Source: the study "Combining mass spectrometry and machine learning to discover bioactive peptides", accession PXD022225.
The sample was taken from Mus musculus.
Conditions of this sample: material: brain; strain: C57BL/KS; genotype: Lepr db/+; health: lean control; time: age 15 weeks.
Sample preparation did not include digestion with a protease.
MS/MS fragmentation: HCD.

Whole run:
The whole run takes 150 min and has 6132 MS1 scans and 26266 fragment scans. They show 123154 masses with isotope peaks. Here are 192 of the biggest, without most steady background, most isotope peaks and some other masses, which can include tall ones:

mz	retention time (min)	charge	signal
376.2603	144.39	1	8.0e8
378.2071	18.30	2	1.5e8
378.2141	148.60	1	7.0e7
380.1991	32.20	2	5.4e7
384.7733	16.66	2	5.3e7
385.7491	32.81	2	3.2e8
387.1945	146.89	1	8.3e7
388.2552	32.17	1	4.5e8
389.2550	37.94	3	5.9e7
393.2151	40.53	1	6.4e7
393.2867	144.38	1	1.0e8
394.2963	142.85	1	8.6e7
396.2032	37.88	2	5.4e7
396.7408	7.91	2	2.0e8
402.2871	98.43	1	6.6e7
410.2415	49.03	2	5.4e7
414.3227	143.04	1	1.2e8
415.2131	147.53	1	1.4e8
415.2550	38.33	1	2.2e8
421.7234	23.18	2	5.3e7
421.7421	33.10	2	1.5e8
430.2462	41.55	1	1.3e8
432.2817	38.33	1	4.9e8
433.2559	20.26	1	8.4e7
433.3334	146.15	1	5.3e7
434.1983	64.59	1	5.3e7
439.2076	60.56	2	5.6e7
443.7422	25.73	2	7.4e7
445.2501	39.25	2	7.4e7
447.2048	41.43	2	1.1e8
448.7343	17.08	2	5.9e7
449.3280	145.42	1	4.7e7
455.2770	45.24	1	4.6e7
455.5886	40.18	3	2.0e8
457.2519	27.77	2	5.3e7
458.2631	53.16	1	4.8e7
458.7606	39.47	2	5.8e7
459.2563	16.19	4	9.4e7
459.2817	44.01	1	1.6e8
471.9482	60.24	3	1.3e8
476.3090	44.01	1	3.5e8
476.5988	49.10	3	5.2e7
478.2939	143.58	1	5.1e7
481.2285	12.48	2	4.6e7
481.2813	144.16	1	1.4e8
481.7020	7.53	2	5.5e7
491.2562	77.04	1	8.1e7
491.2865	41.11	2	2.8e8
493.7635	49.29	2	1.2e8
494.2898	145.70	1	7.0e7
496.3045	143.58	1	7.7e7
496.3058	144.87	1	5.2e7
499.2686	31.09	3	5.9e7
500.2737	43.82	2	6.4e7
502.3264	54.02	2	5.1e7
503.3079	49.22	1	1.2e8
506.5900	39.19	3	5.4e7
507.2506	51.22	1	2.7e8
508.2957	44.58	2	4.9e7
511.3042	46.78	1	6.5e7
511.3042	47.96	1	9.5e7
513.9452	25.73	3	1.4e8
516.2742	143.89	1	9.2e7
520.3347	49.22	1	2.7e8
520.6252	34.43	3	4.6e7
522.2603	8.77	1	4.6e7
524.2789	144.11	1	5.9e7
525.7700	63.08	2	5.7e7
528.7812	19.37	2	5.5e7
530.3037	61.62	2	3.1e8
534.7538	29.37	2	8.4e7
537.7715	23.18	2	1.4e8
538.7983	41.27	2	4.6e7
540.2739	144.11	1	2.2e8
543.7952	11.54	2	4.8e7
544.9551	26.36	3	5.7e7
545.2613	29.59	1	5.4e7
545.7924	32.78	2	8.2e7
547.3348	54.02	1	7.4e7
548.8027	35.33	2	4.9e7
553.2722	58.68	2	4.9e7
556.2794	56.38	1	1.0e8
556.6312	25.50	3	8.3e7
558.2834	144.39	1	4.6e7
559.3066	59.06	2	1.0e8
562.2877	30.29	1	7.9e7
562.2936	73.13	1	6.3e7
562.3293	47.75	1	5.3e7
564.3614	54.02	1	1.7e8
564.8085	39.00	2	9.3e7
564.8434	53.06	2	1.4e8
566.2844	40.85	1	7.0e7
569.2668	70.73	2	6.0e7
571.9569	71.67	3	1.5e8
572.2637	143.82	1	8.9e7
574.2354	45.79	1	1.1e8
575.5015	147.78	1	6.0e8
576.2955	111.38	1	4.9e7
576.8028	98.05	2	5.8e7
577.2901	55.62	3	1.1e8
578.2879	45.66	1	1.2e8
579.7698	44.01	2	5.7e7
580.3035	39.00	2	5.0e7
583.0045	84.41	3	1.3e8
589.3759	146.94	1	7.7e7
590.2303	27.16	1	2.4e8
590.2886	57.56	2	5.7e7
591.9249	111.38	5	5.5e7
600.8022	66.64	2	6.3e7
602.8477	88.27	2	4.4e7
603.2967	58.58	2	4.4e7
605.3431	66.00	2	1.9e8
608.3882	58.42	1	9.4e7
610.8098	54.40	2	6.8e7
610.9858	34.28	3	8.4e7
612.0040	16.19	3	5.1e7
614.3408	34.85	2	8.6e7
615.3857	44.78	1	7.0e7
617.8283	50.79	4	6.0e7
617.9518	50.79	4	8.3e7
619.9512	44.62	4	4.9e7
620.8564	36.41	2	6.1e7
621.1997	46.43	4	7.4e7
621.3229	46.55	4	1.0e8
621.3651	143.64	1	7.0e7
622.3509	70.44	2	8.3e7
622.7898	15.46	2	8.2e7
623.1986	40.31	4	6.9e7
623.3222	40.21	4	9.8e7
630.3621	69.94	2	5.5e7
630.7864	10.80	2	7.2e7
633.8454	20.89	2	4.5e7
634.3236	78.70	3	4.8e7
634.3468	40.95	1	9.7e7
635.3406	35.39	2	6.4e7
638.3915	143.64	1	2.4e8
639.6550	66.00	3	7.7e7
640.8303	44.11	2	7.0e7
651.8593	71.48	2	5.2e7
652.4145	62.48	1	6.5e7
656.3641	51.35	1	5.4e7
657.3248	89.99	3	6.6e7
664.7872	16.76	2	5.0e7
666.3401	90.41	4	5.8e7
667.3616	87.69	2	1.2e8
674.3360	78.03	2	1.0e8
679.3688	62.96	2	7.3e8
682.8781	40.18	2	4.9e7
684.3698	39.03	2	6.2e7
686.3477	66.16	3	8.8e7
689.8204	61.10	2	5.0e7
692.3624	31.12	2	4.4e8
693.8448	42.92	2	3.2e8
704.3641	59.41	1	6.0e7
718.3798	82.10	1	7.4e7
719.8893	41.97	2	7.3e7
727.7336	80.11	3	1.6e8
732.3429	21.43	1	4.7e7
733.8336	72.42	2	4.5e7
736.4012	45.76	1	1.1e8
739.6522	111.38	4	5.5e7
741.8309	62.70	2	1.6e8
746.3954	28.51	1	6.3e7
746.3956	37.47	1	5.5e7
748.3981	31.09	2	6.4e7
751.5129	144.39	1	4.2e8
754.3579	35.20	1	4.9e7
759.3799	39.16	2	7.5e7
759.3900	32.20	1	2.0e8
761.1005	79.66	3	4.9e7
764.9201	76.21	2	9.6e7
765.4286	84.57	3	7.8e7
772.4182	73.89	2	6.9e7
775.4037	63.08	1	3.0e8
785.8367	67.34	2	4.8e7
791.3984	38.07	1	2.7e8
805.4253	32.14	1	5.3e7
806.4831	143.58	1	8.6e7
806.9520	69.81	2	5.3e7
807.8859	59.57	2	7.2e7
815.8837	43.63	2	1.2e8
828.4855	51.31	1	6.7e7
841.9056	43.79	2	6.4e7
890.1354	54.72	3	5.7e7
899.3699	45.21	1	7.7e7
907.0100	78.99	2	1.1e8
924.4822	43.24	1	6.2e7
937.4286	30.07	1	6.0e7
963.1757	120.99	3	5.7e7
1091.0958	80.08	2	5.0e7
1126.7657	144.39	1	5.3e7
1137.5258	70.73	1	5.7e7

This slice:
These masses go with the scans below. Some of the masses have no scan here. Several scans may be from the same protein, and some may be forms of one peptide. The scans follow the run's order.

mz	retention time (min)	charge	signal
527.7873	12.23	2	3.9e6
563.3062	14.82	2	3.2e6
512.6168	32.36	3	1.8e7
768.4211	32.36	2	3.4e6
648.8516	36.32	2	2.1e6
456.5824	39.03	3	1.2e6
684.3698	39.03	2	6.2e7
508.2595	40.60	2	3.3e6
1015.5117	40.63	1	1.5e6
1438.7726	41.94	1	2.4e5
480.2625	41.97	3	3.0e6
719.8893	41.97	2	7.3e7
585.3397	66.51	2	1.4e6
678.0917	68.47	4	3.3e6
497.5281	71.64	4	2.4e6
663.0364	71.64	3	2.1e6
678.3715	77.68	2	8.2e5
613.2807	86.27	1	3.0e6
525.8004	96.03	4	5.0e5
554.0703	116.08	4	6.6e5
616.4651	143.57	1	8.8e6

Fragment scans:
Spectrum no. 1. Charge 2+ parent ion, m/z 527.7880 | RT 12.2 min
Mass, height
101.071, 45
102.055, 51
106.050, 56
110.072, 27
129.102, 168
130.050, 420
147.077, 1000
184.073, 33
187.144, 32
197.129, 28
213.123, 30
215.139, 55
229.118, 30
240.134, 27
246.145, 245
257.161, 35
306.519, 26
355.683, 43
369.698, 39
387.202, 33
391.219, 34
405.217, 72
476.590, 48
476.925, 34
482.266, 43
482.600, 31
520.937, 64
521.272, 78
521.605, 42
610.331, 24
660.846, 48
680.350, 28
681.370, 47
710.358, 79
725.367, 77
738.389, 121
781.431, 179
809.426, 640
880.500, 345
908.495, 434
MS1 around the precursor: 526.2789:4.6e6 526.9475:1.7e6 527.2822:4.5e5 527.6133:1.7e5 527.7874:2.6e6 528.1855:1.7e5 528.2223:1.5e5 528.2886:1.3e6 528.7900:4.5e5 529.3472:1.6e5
Candidate sequences:
  VPRGEAAGAVQ (very strong)
Assigned peaks: 147.077: y(1) +Q, 246.145: y(2) +V, 197.129: b(2) +VP, 610.331: b(6), 681.370: b(7) +A, 738.389: b(8) +G, 369.698: b(8)++, 809.426: b(9) +A, 405.217: b(9)++, 908.495: b(10) +V, 130.050: y(1)-NH3, 229.118: y(2)-NH3, 781.431: a(9), 880.500: a(10), 101.071: Imm-Q, 102.055: Imm-E

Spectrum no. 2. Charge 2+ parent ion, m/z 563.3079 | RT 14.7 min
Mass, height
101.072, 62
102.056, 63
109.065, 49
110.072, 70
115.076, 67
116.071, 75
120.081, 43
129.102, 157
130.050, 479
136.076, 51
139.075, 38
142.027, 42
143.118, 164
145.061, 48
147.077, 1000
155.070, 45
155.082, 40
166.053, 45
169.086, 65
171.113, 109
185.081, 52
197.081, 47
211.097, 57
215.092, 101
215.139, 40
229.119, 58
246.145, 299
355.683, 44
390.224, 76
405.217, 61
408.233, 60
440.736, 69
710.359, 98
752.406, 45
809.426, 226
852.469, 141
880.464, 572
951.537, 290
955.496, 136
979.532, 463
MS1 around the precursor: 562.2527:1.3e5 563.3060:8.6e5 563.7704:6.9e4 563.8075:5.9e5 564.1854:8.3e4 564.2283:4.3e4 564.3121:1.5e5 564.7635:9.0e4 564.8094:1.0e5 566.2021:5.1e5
Against scan 1, this peptide measures about 71.04 Da heavier. The peaks in common include scan 1's y(1) and y(2). Moved by the same mass, divided by the ion's charge: that scan's b(7) to 752.406 (b(8) here), b(8) to 809.426 (b(9) here), b(8)++ to 405.217 (b(9)++ here), b(9) to 880.464 (b(10) here), b(9)++ to 440.736 (b(10)++ here).
Candidate sequences:
  AVPRGEAAGAVQ (strong)
Assigned peaks: 147.077: y(1) +Q, 246.145: y(2) +V, 955.496: y(10), 171.113: b(2) +AV, 752.406: b(8), 809.426: b(9) +G, 405.217: b(9)++, 880.464: b(10) +A, 440.736: b(10)++, 979.532: b(11) +V, 130.050: y(1)-NH3, 229.119: y(2)-NH3, 143.118: a(2), 852.469: a(10), 951.537: a(11), 101.072: Imm-Q, 102.056: Imm-E

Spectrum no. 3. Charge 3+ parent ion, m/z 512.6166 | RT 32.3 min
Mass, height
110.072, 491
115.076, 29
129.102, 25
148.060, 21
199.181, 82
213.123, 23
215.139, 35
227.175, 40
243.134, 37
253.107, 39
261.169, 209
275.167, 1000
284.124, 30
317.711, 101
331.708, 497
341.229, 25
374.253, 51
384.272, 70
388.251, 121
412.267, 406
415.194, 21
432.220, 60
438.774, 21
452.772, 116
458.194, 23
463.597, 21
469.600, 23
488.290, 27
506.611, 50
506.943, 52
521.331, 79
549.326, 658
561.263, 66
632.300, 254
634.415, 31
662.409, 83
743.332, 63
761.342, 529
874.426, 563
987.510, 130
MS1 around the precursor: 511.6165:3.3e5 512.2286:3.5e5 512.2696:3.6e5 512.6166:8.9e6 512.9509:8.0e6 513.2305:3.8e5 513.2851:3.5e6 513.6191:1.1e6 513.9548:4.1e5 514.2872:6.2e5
Candidate sequences:
  RALAHLLEAERQE (very strong)
Assigned peaks: 148.060: y(1) +E, 432.220: y(3) +RQ, 561.263: y(4) +E, 632.300: y(5) +A, 761.342: y(6) +E, 874.426: y(7) +L, 987.510: y(8) +L, 341.229: b(3) +RAL, 412.267: b(4) +A, 549.326: b(5) +H, 275.167: b(5)++, 662.409: b(6) +L, 331.708: b(6)++, 388.251: b(7)++ +L, 452.772: b(8)++ +E, 488.290: b(9)++ +A, 415.194: y(3)-NH3, 743.332: y(6)-H2O, 384.272: a(4), 521.331: a(5), 634.415: a(6), 506.611: precursor-H2O+++, 506.943: precursor-NH3+++, 199.181: int. LL-CO, 215.139: int. LE-CO, 227.175: int. LL, 243.134: int. LE, 110.072: Imm-H

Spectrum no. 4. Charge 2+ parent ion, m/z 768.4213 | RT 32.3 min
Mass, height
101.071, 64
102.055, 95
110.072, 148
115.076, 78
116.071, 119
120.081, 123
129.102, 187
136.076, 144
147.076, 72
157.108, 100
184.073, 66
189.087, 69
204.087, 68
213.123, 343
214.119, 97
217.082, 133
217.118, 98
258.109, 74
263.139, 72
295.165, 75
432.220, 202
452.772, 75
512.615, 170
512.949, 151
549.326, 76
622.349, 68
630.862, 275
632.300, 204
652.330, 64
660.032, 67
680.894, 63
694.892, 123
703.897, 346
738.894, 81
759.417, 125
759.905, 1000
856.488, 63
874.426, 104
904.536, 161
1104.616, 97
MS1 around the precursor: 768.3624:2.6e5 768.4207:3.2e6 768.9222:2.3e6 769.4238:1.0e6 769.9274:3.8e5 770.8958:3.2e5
The same neutral mass as scan 3, at another charge and at about the same time. The peaks in common include that scan's b(5), b(8)++, y(3), y(5) and y(7).
Candidate sequences:
  RALAHLLEAERQE (very strong)
Assigned peaks: 432.220: y(3) +RQE, 632.300: y(5) +AE, 874.426: y(7) +LE, 549.326: b(5), 904.536: b(8) +LLE, 452.772: b(8)++, 1104.616: b(10) +AE, 630.862: b(11)++ +R, 694.892: b(12)++ +Q, 258.109: y(2)-H2O, 622.349: b(11)-NH3++, 759.417: precursor-H2O++, 759.905: precursor-NH3++, 101.071: Imm-Q, 102.055: Imm-E, 110.072: Imm-H

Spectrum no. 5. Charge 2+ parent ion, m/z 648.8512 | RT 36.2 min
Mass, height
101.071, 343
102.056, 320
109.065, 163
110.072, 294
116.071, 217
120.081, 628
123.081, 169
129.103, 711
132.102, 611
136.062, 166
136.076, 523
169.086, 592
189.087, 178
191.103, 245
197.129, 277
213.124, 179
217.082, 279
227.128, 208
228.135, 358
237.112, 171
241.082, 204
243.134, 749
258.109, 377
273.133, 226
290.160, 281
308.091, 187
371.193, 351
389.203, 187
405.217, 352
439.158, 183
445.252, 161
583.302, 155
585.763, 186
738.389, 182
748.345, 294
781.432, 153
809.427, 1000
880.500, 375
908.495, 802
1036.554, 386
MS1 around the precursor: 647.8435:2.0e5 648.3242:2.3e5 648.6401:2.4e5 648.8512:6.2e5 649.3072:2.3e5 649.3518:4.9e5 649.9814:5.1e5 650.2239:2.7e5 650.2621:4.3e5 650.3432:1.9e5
Relative to scan 1, this peptide measures about 242.13 Da heavier. The peaks in common include scan 1's b(2), b(8), b(9), b(9)++ and b(10). Shifted by that mass: that scan's y(1) to 389.203 (y(3) here).
Candidate sequences:
  VPRGEAAGAVQEL (very strong)
Assigned peaks: 132.102: y(1) +L, 389.203: y(3) +QE, 197.129: b(2) +VP, 738.389: b(8), 809.427: b(9) +A, 405.217: b(9)++, 908.495: b(10) +V, 1036.554: b(11) +Q, 583.302: b(12)++ +E, 243.134: y(2)-H2O, 371.193: y(3)-H2O, 781.432: a(9), 880.500: a(10), 228.135: int. GAV, 258.109: int. GEA, 101.071: Imm-Q, 102.056: Imm-E

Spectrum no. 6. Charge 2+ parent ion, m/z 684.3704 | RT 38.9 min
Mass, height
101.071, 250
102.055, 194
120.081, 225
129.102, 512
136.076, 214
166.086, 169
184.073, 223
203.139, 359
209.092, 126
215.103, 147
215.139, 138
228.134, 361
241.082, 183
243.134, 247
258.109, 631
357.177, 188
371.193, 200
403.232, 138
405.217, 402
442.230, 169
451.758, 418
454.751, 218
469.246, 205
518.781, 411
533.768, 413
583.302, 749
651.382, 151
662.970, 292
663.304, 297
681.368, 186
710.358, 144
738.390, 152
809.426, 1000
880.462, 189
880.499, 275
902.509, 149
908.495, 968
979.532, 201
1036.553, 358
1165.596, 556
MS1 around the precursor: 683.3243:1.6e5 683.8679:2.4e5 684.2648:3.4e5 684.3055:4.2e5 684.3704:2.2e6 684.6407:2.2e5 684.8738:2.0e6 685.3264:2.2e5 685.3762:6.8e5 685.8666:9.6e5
Compared with scan 5, this peptide measures about 71.04 Da heavier. Shared peaks include scan 5's b(8), b(9), b(9)++, b(10), b(11) and b(12)++. Shifted by that mass: scan 5's y(1) to 203.139 (y(2) here).
Candidate sequences:
  VPRGEAAGAVQELA (strong)
Assigned peaks: 203.139: y(2) +LA, 681.368: b(7), 738.390: b(8) +G, 809.426: b(9) +A, 405.217: b(9)++, 908.495: b(10) +V, 454.751: b(10)++, 1036.553: b(11) +Q, 518.781: b(11)++, 1165.596: b(12) +E, 583.302: b(12)++, 442.230: y(4)-H2O, 880.499: a(10), 215.139: int. EL-CO, 228.134: int. VQ, 243.134: int. EL, 258.109: int. QE, 357.177: int. VQE, 371.193: int. QEL, 101.071: Imm-Q, 102.055: Imm-E

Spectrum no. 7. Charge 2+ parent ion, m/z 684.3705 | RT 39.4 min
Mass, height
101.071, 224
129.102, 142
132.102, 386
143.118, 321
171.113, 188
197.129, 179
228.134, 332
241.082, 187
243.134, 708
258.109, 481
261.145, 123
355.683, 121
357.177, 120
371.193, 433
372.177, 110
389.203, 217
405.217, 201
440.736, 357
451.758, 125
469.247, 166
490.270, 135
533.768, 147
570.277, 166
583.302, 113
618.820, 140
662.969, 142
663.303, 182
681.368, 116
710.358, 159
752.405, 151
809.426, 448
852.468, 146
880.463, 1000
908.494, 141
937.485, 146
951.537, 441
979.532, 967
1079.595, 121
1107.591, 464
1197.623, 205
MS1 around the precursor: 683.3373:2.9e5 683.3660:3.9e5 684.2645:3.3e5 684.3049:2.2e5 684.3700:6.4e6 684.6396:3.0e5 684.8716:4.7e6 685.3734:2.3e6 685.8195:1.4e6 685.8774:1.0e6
Compared with scan 5, the neutral mass is about 71.04 Da heavier. Recurring here: scan 5's y(1) and y(3). Shifted by that mass, divided by the ion's charge: scan 5's b(8) to 809.426 (b(9) here), b(9) to 880.463 (b(10) here), b(9)++ to 440.736 (b(10)++ here), b(10) to 979.532 (b(11) here), b(11) to 1107.591 (b(12) here).
Candidate sequences:
  AVPRGEAAGAVQEL (very strong)
Assigned peaks: 132.102: y(1) +L, 261.145: y(2) +E, 389.203: y(3) +Q, 1197.623: y(12), 171.113: b(2) +AV, 681.368: b(7), 752.405: b(8) +A, 809.426: b(9) +G, 405.217: b(9)++, 880.463: b(10) +A, 440.736: b(10)++, 979.532: b(11) +V, 490.270: b(11)++, 1107.591: b(12) +Q, 618.820: b(13)++ +E, 243.134: y(2)-H2O, 371.193: y(3)-H2O, 372.177: y(3)-NH3, 143.118: a(2), 852.468: a(10), 951.537: a(11), 1079.595: a(12), 197.129: int. VP, 228.134: int. VQ, 258.109: int. QE, 357.177: int. VQE, 101.071: Imm-Q

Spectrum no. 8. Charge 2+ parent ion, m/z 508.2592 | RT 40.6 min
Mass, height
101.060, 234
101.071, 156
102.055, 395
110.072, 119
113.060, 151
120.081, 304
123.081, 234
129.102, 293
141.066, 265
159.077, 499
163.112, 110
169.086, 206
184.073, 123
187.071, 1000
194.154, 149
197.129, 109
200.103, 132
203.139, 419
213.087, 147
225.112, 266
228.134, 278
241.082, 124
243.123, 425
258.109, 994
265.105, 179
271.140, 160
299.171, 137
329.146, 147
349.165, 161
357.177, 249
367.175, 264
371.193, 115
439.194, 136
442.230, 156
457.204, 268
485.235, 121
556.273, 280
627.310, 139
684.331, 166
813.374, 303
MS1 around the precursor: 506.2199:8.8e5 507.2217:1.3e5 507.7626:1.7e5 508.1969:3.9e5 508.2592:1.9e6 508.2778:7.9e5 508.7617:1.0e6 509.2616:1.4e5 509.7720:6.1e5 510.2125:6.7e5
Compared with scan 6, this peptide measures about 352.22 Da lighter. Recurring here: scan 6's y(2). Shifted by that mass: scan 6's b(7) to 329.146 (b(4) here), b(9) to 457.204 (b(6) here), b(10) to 556.273 (b(7) here), b(11) to 684.331 (b(8) here), b(12) to 813.374 (b(9) here).
Candidate sequences:
  GEAAGAVQELA (very strong)
Assigned peaks: 203.139: y(2) +LA, 187.071: b(2) +GE, 258.109: b(3) +A, 329.146: b(4) +A, 457.204: b(6) +GA, 556.273: b(7) +V, 684.331: b(8) +Q, 813.374: b(9) +E, 442.230: y(4)-H2O, 439.194: b(6)-H2O, 159.077: a(2), 200.103: int. AAG, 228.134: int. VQ, 271.140: int. AAGA, 299.171: int. AVQ, 357.177: int. VQE, 371.193: int. QEL, 101.071: Imm-Q, 102.055: Imm-E

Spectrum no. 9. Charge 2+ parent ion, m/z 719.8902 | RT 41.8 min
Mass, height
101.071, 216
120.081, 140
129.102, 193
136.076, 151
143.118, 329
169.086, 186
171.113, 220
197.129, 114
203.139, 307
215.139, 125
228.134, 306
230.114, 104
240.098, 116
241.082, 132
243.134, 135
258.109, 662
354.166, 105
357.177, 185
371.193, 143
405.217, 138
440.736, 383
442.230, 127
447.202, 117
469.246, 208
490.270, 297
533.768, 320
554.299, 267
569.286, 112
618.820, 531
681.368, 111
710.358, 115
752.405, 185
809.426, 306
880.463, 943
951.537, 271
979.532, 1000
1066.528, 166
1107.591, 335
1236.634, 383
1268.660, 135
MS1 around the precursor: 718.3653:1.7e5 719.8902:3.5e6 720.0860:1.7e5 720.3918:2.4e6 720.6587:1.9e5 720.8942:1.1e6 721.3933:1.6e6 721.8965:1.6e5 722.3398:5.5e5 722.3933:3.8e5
Compared with scan 7, this peptide measures about 71.04 Da heavier. The peaks in common include scan 7's b(9), b(9)++, b(10), b(10)++, b(11), b(11)++, b(12) and b(13)++. Moved by the same mass: scan 7's y(1) to 203.139 (y(2) here), y(12) to 1268.660 (y(13) here).
Candidate sequences:
  AVPRGEAAGAVQELA (very strong)
Assigned peaks: 203.139: y(2) +LA, 1268.660: y(13), 171.113: b(2) +AV, 681.368: b(7), 752.405: b(8) +A, 809.426: b(9) +G, 405.217: b(9)++, 880.463: b(10) +A, 440.736: b(10)++, 979.532: b(11) +V, 490.270: b(11)++, 1107.591: b(12) +Q, 554.299: b(12)++, 1236.634: b(13) +E, 618.820: b(13)++, 442.230: y(4)-H2O, 143.118: a(2), 951.537: a(11), 197.129: int. VP, 215.139: int. EL-CO, 228.134: int. VQ, 230.114: int. QE-CO, 240.098: int. QE-H2O, 243.134: int. EL, 258.109: int. QE, 357.177: int. VQE, 371.193: int. QEL, 101.071: Imm-Q

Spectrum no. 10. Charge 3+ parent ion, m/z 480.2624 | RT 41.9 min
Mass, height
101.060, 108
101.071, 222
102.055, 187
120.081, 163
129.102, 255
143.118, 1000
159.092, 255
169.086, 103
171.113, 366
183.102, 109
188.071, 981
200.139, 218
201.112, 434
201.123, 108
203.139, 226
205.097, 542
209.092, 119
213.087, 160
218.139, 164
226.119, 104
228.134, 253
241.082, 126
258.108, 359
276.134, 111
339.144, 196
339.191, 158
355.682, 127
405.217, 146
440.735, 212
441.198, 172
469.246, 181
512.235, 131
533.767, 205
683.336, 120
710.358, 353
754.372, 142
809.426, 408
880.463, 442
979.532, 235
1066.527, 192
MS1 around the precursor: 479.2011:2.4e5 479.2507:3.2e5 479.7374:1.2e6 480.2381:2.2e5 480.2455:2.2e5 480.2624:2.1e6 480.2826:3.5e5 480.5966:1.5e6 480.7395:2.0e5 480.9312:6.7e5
Same neutral mass as scan 9, in a different charge state and at about the same time. Recurring here: that scan's b(2), b(9), b(9)++, b(10), b(10)++, b(11) and y(2).
Candidate sequences:
  AVPRGEAAGAVQELA (strong)
Assigned peaks: 203.139: y(2) +LA, 171.113: b(2) +AV, 809.426: b(9), 405.217: b(9)++, 880.463: b(10) +A, 440.735: b(10)++, 979.532: b(11) +V, 143.118: a(2), 228.134: int. GAV, 258.108: int. GEA, 101.071: Imm-Q, 102.055: Imm-E

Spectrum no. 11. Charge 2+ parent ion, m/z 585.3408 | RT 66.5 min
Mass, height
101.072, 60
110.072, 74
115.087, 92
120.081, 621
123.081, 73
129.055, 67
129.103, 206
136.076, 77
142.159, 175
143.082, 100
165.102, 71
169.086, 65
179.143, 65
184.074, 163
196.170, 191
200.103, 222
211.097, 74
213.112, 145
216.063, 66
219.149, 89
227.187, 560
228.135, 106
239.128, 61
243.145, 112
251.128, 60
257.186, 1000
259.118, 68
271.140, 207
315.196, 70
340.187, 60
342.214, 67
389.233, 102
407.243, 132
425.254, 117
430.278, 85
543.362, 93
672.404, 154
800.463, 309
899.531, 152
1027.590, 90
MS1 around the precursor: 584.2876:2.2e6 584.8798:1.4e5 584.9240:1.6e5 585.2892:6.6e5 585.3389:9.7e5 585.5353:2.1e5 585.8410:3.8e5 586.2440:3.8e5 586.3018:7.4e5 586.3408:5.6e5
Candidate sequences:
  AAGAVQELARAL (very strong)
Assigned peaks: 430.278: y(4), 543.362: y(5) +L, 672.404: y(6) +E, 800.463: y(7) +Q, 899.531: y(8) +V, 1027.590: y(10) +GA, 143.082: b(2) +AA, 200.103: b(3) +G, 271.140: b(4) +A, 342.214: y(3)-NH3, 115.087: a(2), 243.145: a(4), 228.135: int. GAV, 101.072: Imm-Q

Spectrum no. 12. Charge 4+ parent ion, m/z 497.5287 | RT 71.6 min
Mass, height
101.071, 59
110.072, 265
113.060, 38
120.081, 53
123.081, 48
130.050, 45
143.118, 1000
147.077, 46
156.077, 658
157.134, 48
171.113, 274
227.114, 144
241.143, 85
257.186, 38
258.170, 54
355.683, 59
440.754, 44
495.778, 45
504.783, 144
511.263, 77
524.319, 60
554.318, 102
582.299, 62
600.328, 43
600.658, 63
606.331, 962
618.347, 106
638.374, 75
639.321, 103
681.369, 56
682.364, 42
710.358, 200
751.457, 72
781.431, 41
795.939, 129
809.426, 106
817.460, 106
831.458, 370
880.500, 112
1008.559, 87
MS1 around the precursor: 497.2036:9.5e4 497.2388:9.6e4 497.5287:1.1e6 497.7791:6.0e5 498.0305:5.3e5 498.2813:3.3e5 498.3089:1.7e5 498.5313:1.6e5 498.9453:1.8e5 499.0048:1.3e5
Relative to scan 9, the neutral mass is about 548.32 Da heavier. The peaks in common include scan 9's b(2), b(7) and b(9). Moved by the same mass: scan 9's y(2) to 751.457 (y(7) here).
Candidate sequences:
  AVPRGEAAGAVQELARALAH (very strong)
Assigned peaks: 156.077: y(1) +H, 227.114: y(2) +A, 638.374: y(6), 751.457: y(7) +L, 880.500: y(8) +E, 440.754: y(8)++, 1008.559: y(9) +Q, 504.783: y(9)++, 554.318: y(10)++ +V, 618.347: y(12)++ +GA, 606.331: y(18)+++, 171.113: b(2) +AV, 681.369: b(7), 809.426: b(9) +AG, 495.778: y(9)-H2O++, 143.118: a(2), 781.431: a(9), 511.263: int. PRGEA, 582.299: int. PRGEAA, 101.071: Imm-Q, 110.072: Imm-H

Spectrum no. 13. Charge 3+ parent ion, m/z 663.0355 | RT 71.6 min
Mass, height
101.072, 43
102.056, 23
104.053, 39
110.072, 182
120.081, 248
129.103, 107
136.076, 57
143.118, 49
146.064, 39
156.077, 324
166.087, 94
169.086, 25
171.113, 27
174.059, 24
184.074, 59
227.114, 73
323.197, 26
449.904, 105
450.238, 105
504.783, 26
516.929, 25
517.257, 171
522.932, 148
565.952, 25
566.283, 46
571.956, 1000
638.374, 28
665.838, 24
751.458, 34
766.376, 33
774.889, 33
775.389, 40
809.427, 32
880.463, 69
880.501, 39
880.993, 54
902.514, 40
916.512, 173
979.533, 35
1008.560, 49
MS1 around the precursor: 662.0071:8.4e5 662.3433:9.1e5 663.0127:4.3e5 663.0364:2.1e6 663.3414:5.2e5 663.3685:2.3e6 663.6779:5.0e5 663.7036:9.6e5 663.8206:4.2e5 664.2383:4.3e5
The same neutral mass as scan 12, at another charge and at about the same time. The peaks in common include scan 12's b(9), y(1), y(2), y(6), y(7), y(8), y(9) and y(9)++.
Candidate sequences:
  AVPRGEAAGAVQELARALAH (strong)
Assigned peaks: 156.077: y(1) +H, 227.114: y(2) +A, 638.374: y(6), 751.458: y(7) +L, 880.501: y(8) +E, 1008.560: y(9) +Q, 504.783: y(9)++, 171.113: b(2) +AV, 809.427: b(9), 880.463: b(10) +A, 979.533: b(11) +V, 880.993: b(18)++, 916.512: b(19)++ +A, 143.118: a(2), 101.072: Imm-Q, 102.056: Imm-E, 110.072: Imm-H

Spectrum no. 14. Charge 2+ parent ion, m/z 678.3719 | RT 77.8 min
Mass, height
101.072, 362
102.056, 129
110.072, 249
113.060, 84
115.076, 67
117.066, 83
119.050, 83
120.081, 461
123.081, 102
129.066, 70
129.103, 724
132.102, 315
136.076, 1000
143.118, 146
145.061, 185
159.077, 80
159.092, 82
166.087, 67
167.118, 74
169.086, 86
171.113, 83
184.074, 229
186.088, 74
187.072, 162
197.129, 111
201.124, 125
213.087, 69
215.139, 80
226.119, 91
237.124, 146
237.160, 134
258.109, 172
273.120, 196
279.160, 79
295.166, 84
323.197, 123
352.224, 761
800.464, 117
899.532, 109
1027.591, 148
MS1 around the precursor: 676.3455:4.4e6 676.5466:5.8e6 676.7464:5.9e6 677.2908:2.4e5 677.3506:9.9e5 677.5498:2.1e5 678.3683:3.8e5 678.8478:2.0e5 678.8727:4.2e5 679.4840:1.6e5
Relative to scan 11, the neutral mass is about 186.06 Da heavier. Recurring here: that scan's y(7), y(8) and y(10).
Candidate sequences:
  GEAAGAVQELARAL (strong)
Assigned peaks: 132.102: y(1) +L, 800.464: y(7), 899.532: y(8) +V, 1027.591: y(10) +GA, 187.072: b(2) +GE, 258.109: b(3) +A, 159.077: a(2), 101.072: Imm-Q, 102.056: Imm-E

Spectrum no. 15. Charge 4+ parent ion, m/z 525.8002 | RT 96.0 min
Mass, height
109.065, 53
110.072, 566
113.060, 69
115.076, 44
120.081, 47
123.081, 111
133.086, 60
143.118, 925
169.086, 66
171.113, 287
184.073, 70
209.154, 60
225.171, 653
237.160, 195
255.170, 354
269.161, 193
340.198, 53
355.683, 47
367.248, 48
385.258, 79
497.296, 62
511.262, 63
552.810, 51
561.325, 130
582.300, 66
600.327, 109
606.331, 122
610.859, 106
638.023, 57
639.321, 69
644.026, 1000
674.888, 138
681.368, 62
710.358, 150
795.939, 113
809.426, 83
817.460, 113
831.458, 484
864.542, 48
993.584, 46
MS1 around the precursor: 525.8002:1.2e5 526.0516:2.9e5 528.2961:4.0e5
Against scan 12, this peptide measures about 113.09 Da heavier. The peaks in common include that scan's b(2), b(7) and b(9). Shifted by that mass, divided by the ion's charge: scan 12's y(1) to 269.161 (y(2) here), y(2) to 340.198 (y(3) here), y(7) to 864.542 (y(8) here), y(8) to 993.584 (y(9) here), y(8)++ to 497.296 (y(9)++ here).
Candidate sequences:
  AVPRGEAAGAVQELARALAHL (very strong)
Assigned peaks: 269.161: y(2) +HL, 340.198: y(3) +A, 864.542: y(8), 993.584: y(9) +E, 497.296: y(9)++, 561.325: y(10)++ +Q, 610.859: y(11)++ +V, 674.888: y(13)++ +GA, 644.026: y(19)+++, 171.113: b(2) +AV, 681.368: b(7), 809.426: b(9) +AG, 552.810: y(10)-NH3++, 143.118: a(2), 511.262: int. PRGEA, 582.300: int. PRGEAA, 110.072: Imm-H

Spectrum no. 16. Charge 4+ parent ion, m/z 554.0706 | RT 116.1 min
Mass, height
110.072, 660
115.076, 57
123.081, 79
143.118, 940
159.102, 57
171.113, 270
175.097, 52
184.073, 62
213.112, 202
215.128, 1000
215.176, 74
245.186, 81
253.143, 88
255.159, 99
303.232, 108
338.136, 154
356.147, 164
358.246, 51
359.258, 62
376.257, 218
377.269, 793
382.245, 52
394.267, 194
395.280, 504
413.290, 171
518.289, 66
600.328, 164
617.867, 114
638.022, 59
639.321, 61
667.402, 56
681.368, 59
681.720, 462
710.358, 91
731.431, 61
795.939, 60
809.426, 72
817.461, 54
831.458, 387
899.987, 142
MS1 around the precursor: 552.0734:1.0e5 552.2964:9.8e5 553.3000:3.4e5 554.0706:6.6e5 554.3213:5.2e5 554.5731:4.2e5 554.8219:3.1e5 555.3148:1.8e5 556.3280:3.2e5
Compared with scan 15, this peptide measures about 113.08 Da heavier. Recurring here: that scan's b(2), b(7) and b(9). Shifted by that mass, divided by the ion's charge: that scan's y(2) to 382.245 (y(3) here), y(10)++ to 617.867 (y(11)++ here), y(11)++ to 667.402 (y(12)++ here), y(13)++ to 731.431 (y(14)++ here), y(19)+++ to 681.720 (y(20)+++ here).
Candidate sequences:
  AVPRGEAAGAVQELARALAHLL (strong)
Assigned peaks: 245.186: y(2) +LL, 382.245: y(3) +H, 617.867: y(11)++, 667.402: y(12)++ +V, 731.431: y(14)++ +GA, 681.720: y(20)+++, 171.113: b(2) +AV, 681.368: b(7), 809.426: b(9) +AG, 143.118: a(2), 110.072: Imm-H

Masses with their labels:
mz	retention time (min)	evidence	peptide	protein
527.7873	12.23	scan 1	VPRGEAAGAVQ	Pcsk1n
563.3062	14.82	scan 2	AVPRGEAAGAVQ	Pcsk1n
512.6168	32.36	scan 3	RALAHLLEAERQE	Pcsk1n
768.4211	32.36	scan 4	RALAHLLEAERQE	Pcsk1n
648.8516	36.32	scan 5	VPRGEAAGAVQEL	Pcsk1n
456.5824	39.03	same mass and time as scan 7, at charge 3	AVPRGEAAGAVQEL	Pcsk1n
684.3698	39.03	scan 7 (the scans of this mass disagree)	AVPRGEAAGAVQEL	Pcsk1n
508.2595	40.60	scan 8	GEAAGAVQELA	Pcsk1n
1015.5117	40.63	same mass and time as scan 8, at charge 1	GEAAGAVQELA	Pcsk1n
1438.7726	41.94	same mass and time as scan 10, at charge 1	AVPRGEAAGAVQELA	Pcsk1n
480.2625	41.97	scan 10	AVPRGEAAGAVQELA	Pcsk1n
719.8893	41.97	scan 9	AVPRGEAAGAVQELA	Pcsk1n
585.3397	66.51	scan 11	AAGAVQELARAL	Pcsk1n
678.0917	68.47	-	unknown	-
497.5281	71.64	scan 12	AVPRGEAAGAVQELARALAH	Pcsk1n
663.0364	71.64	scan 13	AVPRGEAAGAVQELARALAH	Pcsk1n
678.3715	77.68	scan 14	GEAAGAVQELARAL	Pcsk1n
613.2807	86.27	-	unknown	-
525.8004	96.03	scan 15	AVPRGEAAGAVQELARALAHL	Pcsk1n
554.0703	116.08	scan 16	AVPRGEAAGAVQELARALAHLL	Pcsk1n
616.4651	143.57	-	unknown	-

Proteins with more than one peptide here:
- Scans 1, 2, 3, 4, 5, 6, 7, 8, 9, 10, 11, 12, 13, 14, 15 and 16: 13 peptides of ProSAAS (Pcsk1n, Q9QXV0). These scans cover residues 62-89 of its 258 residues.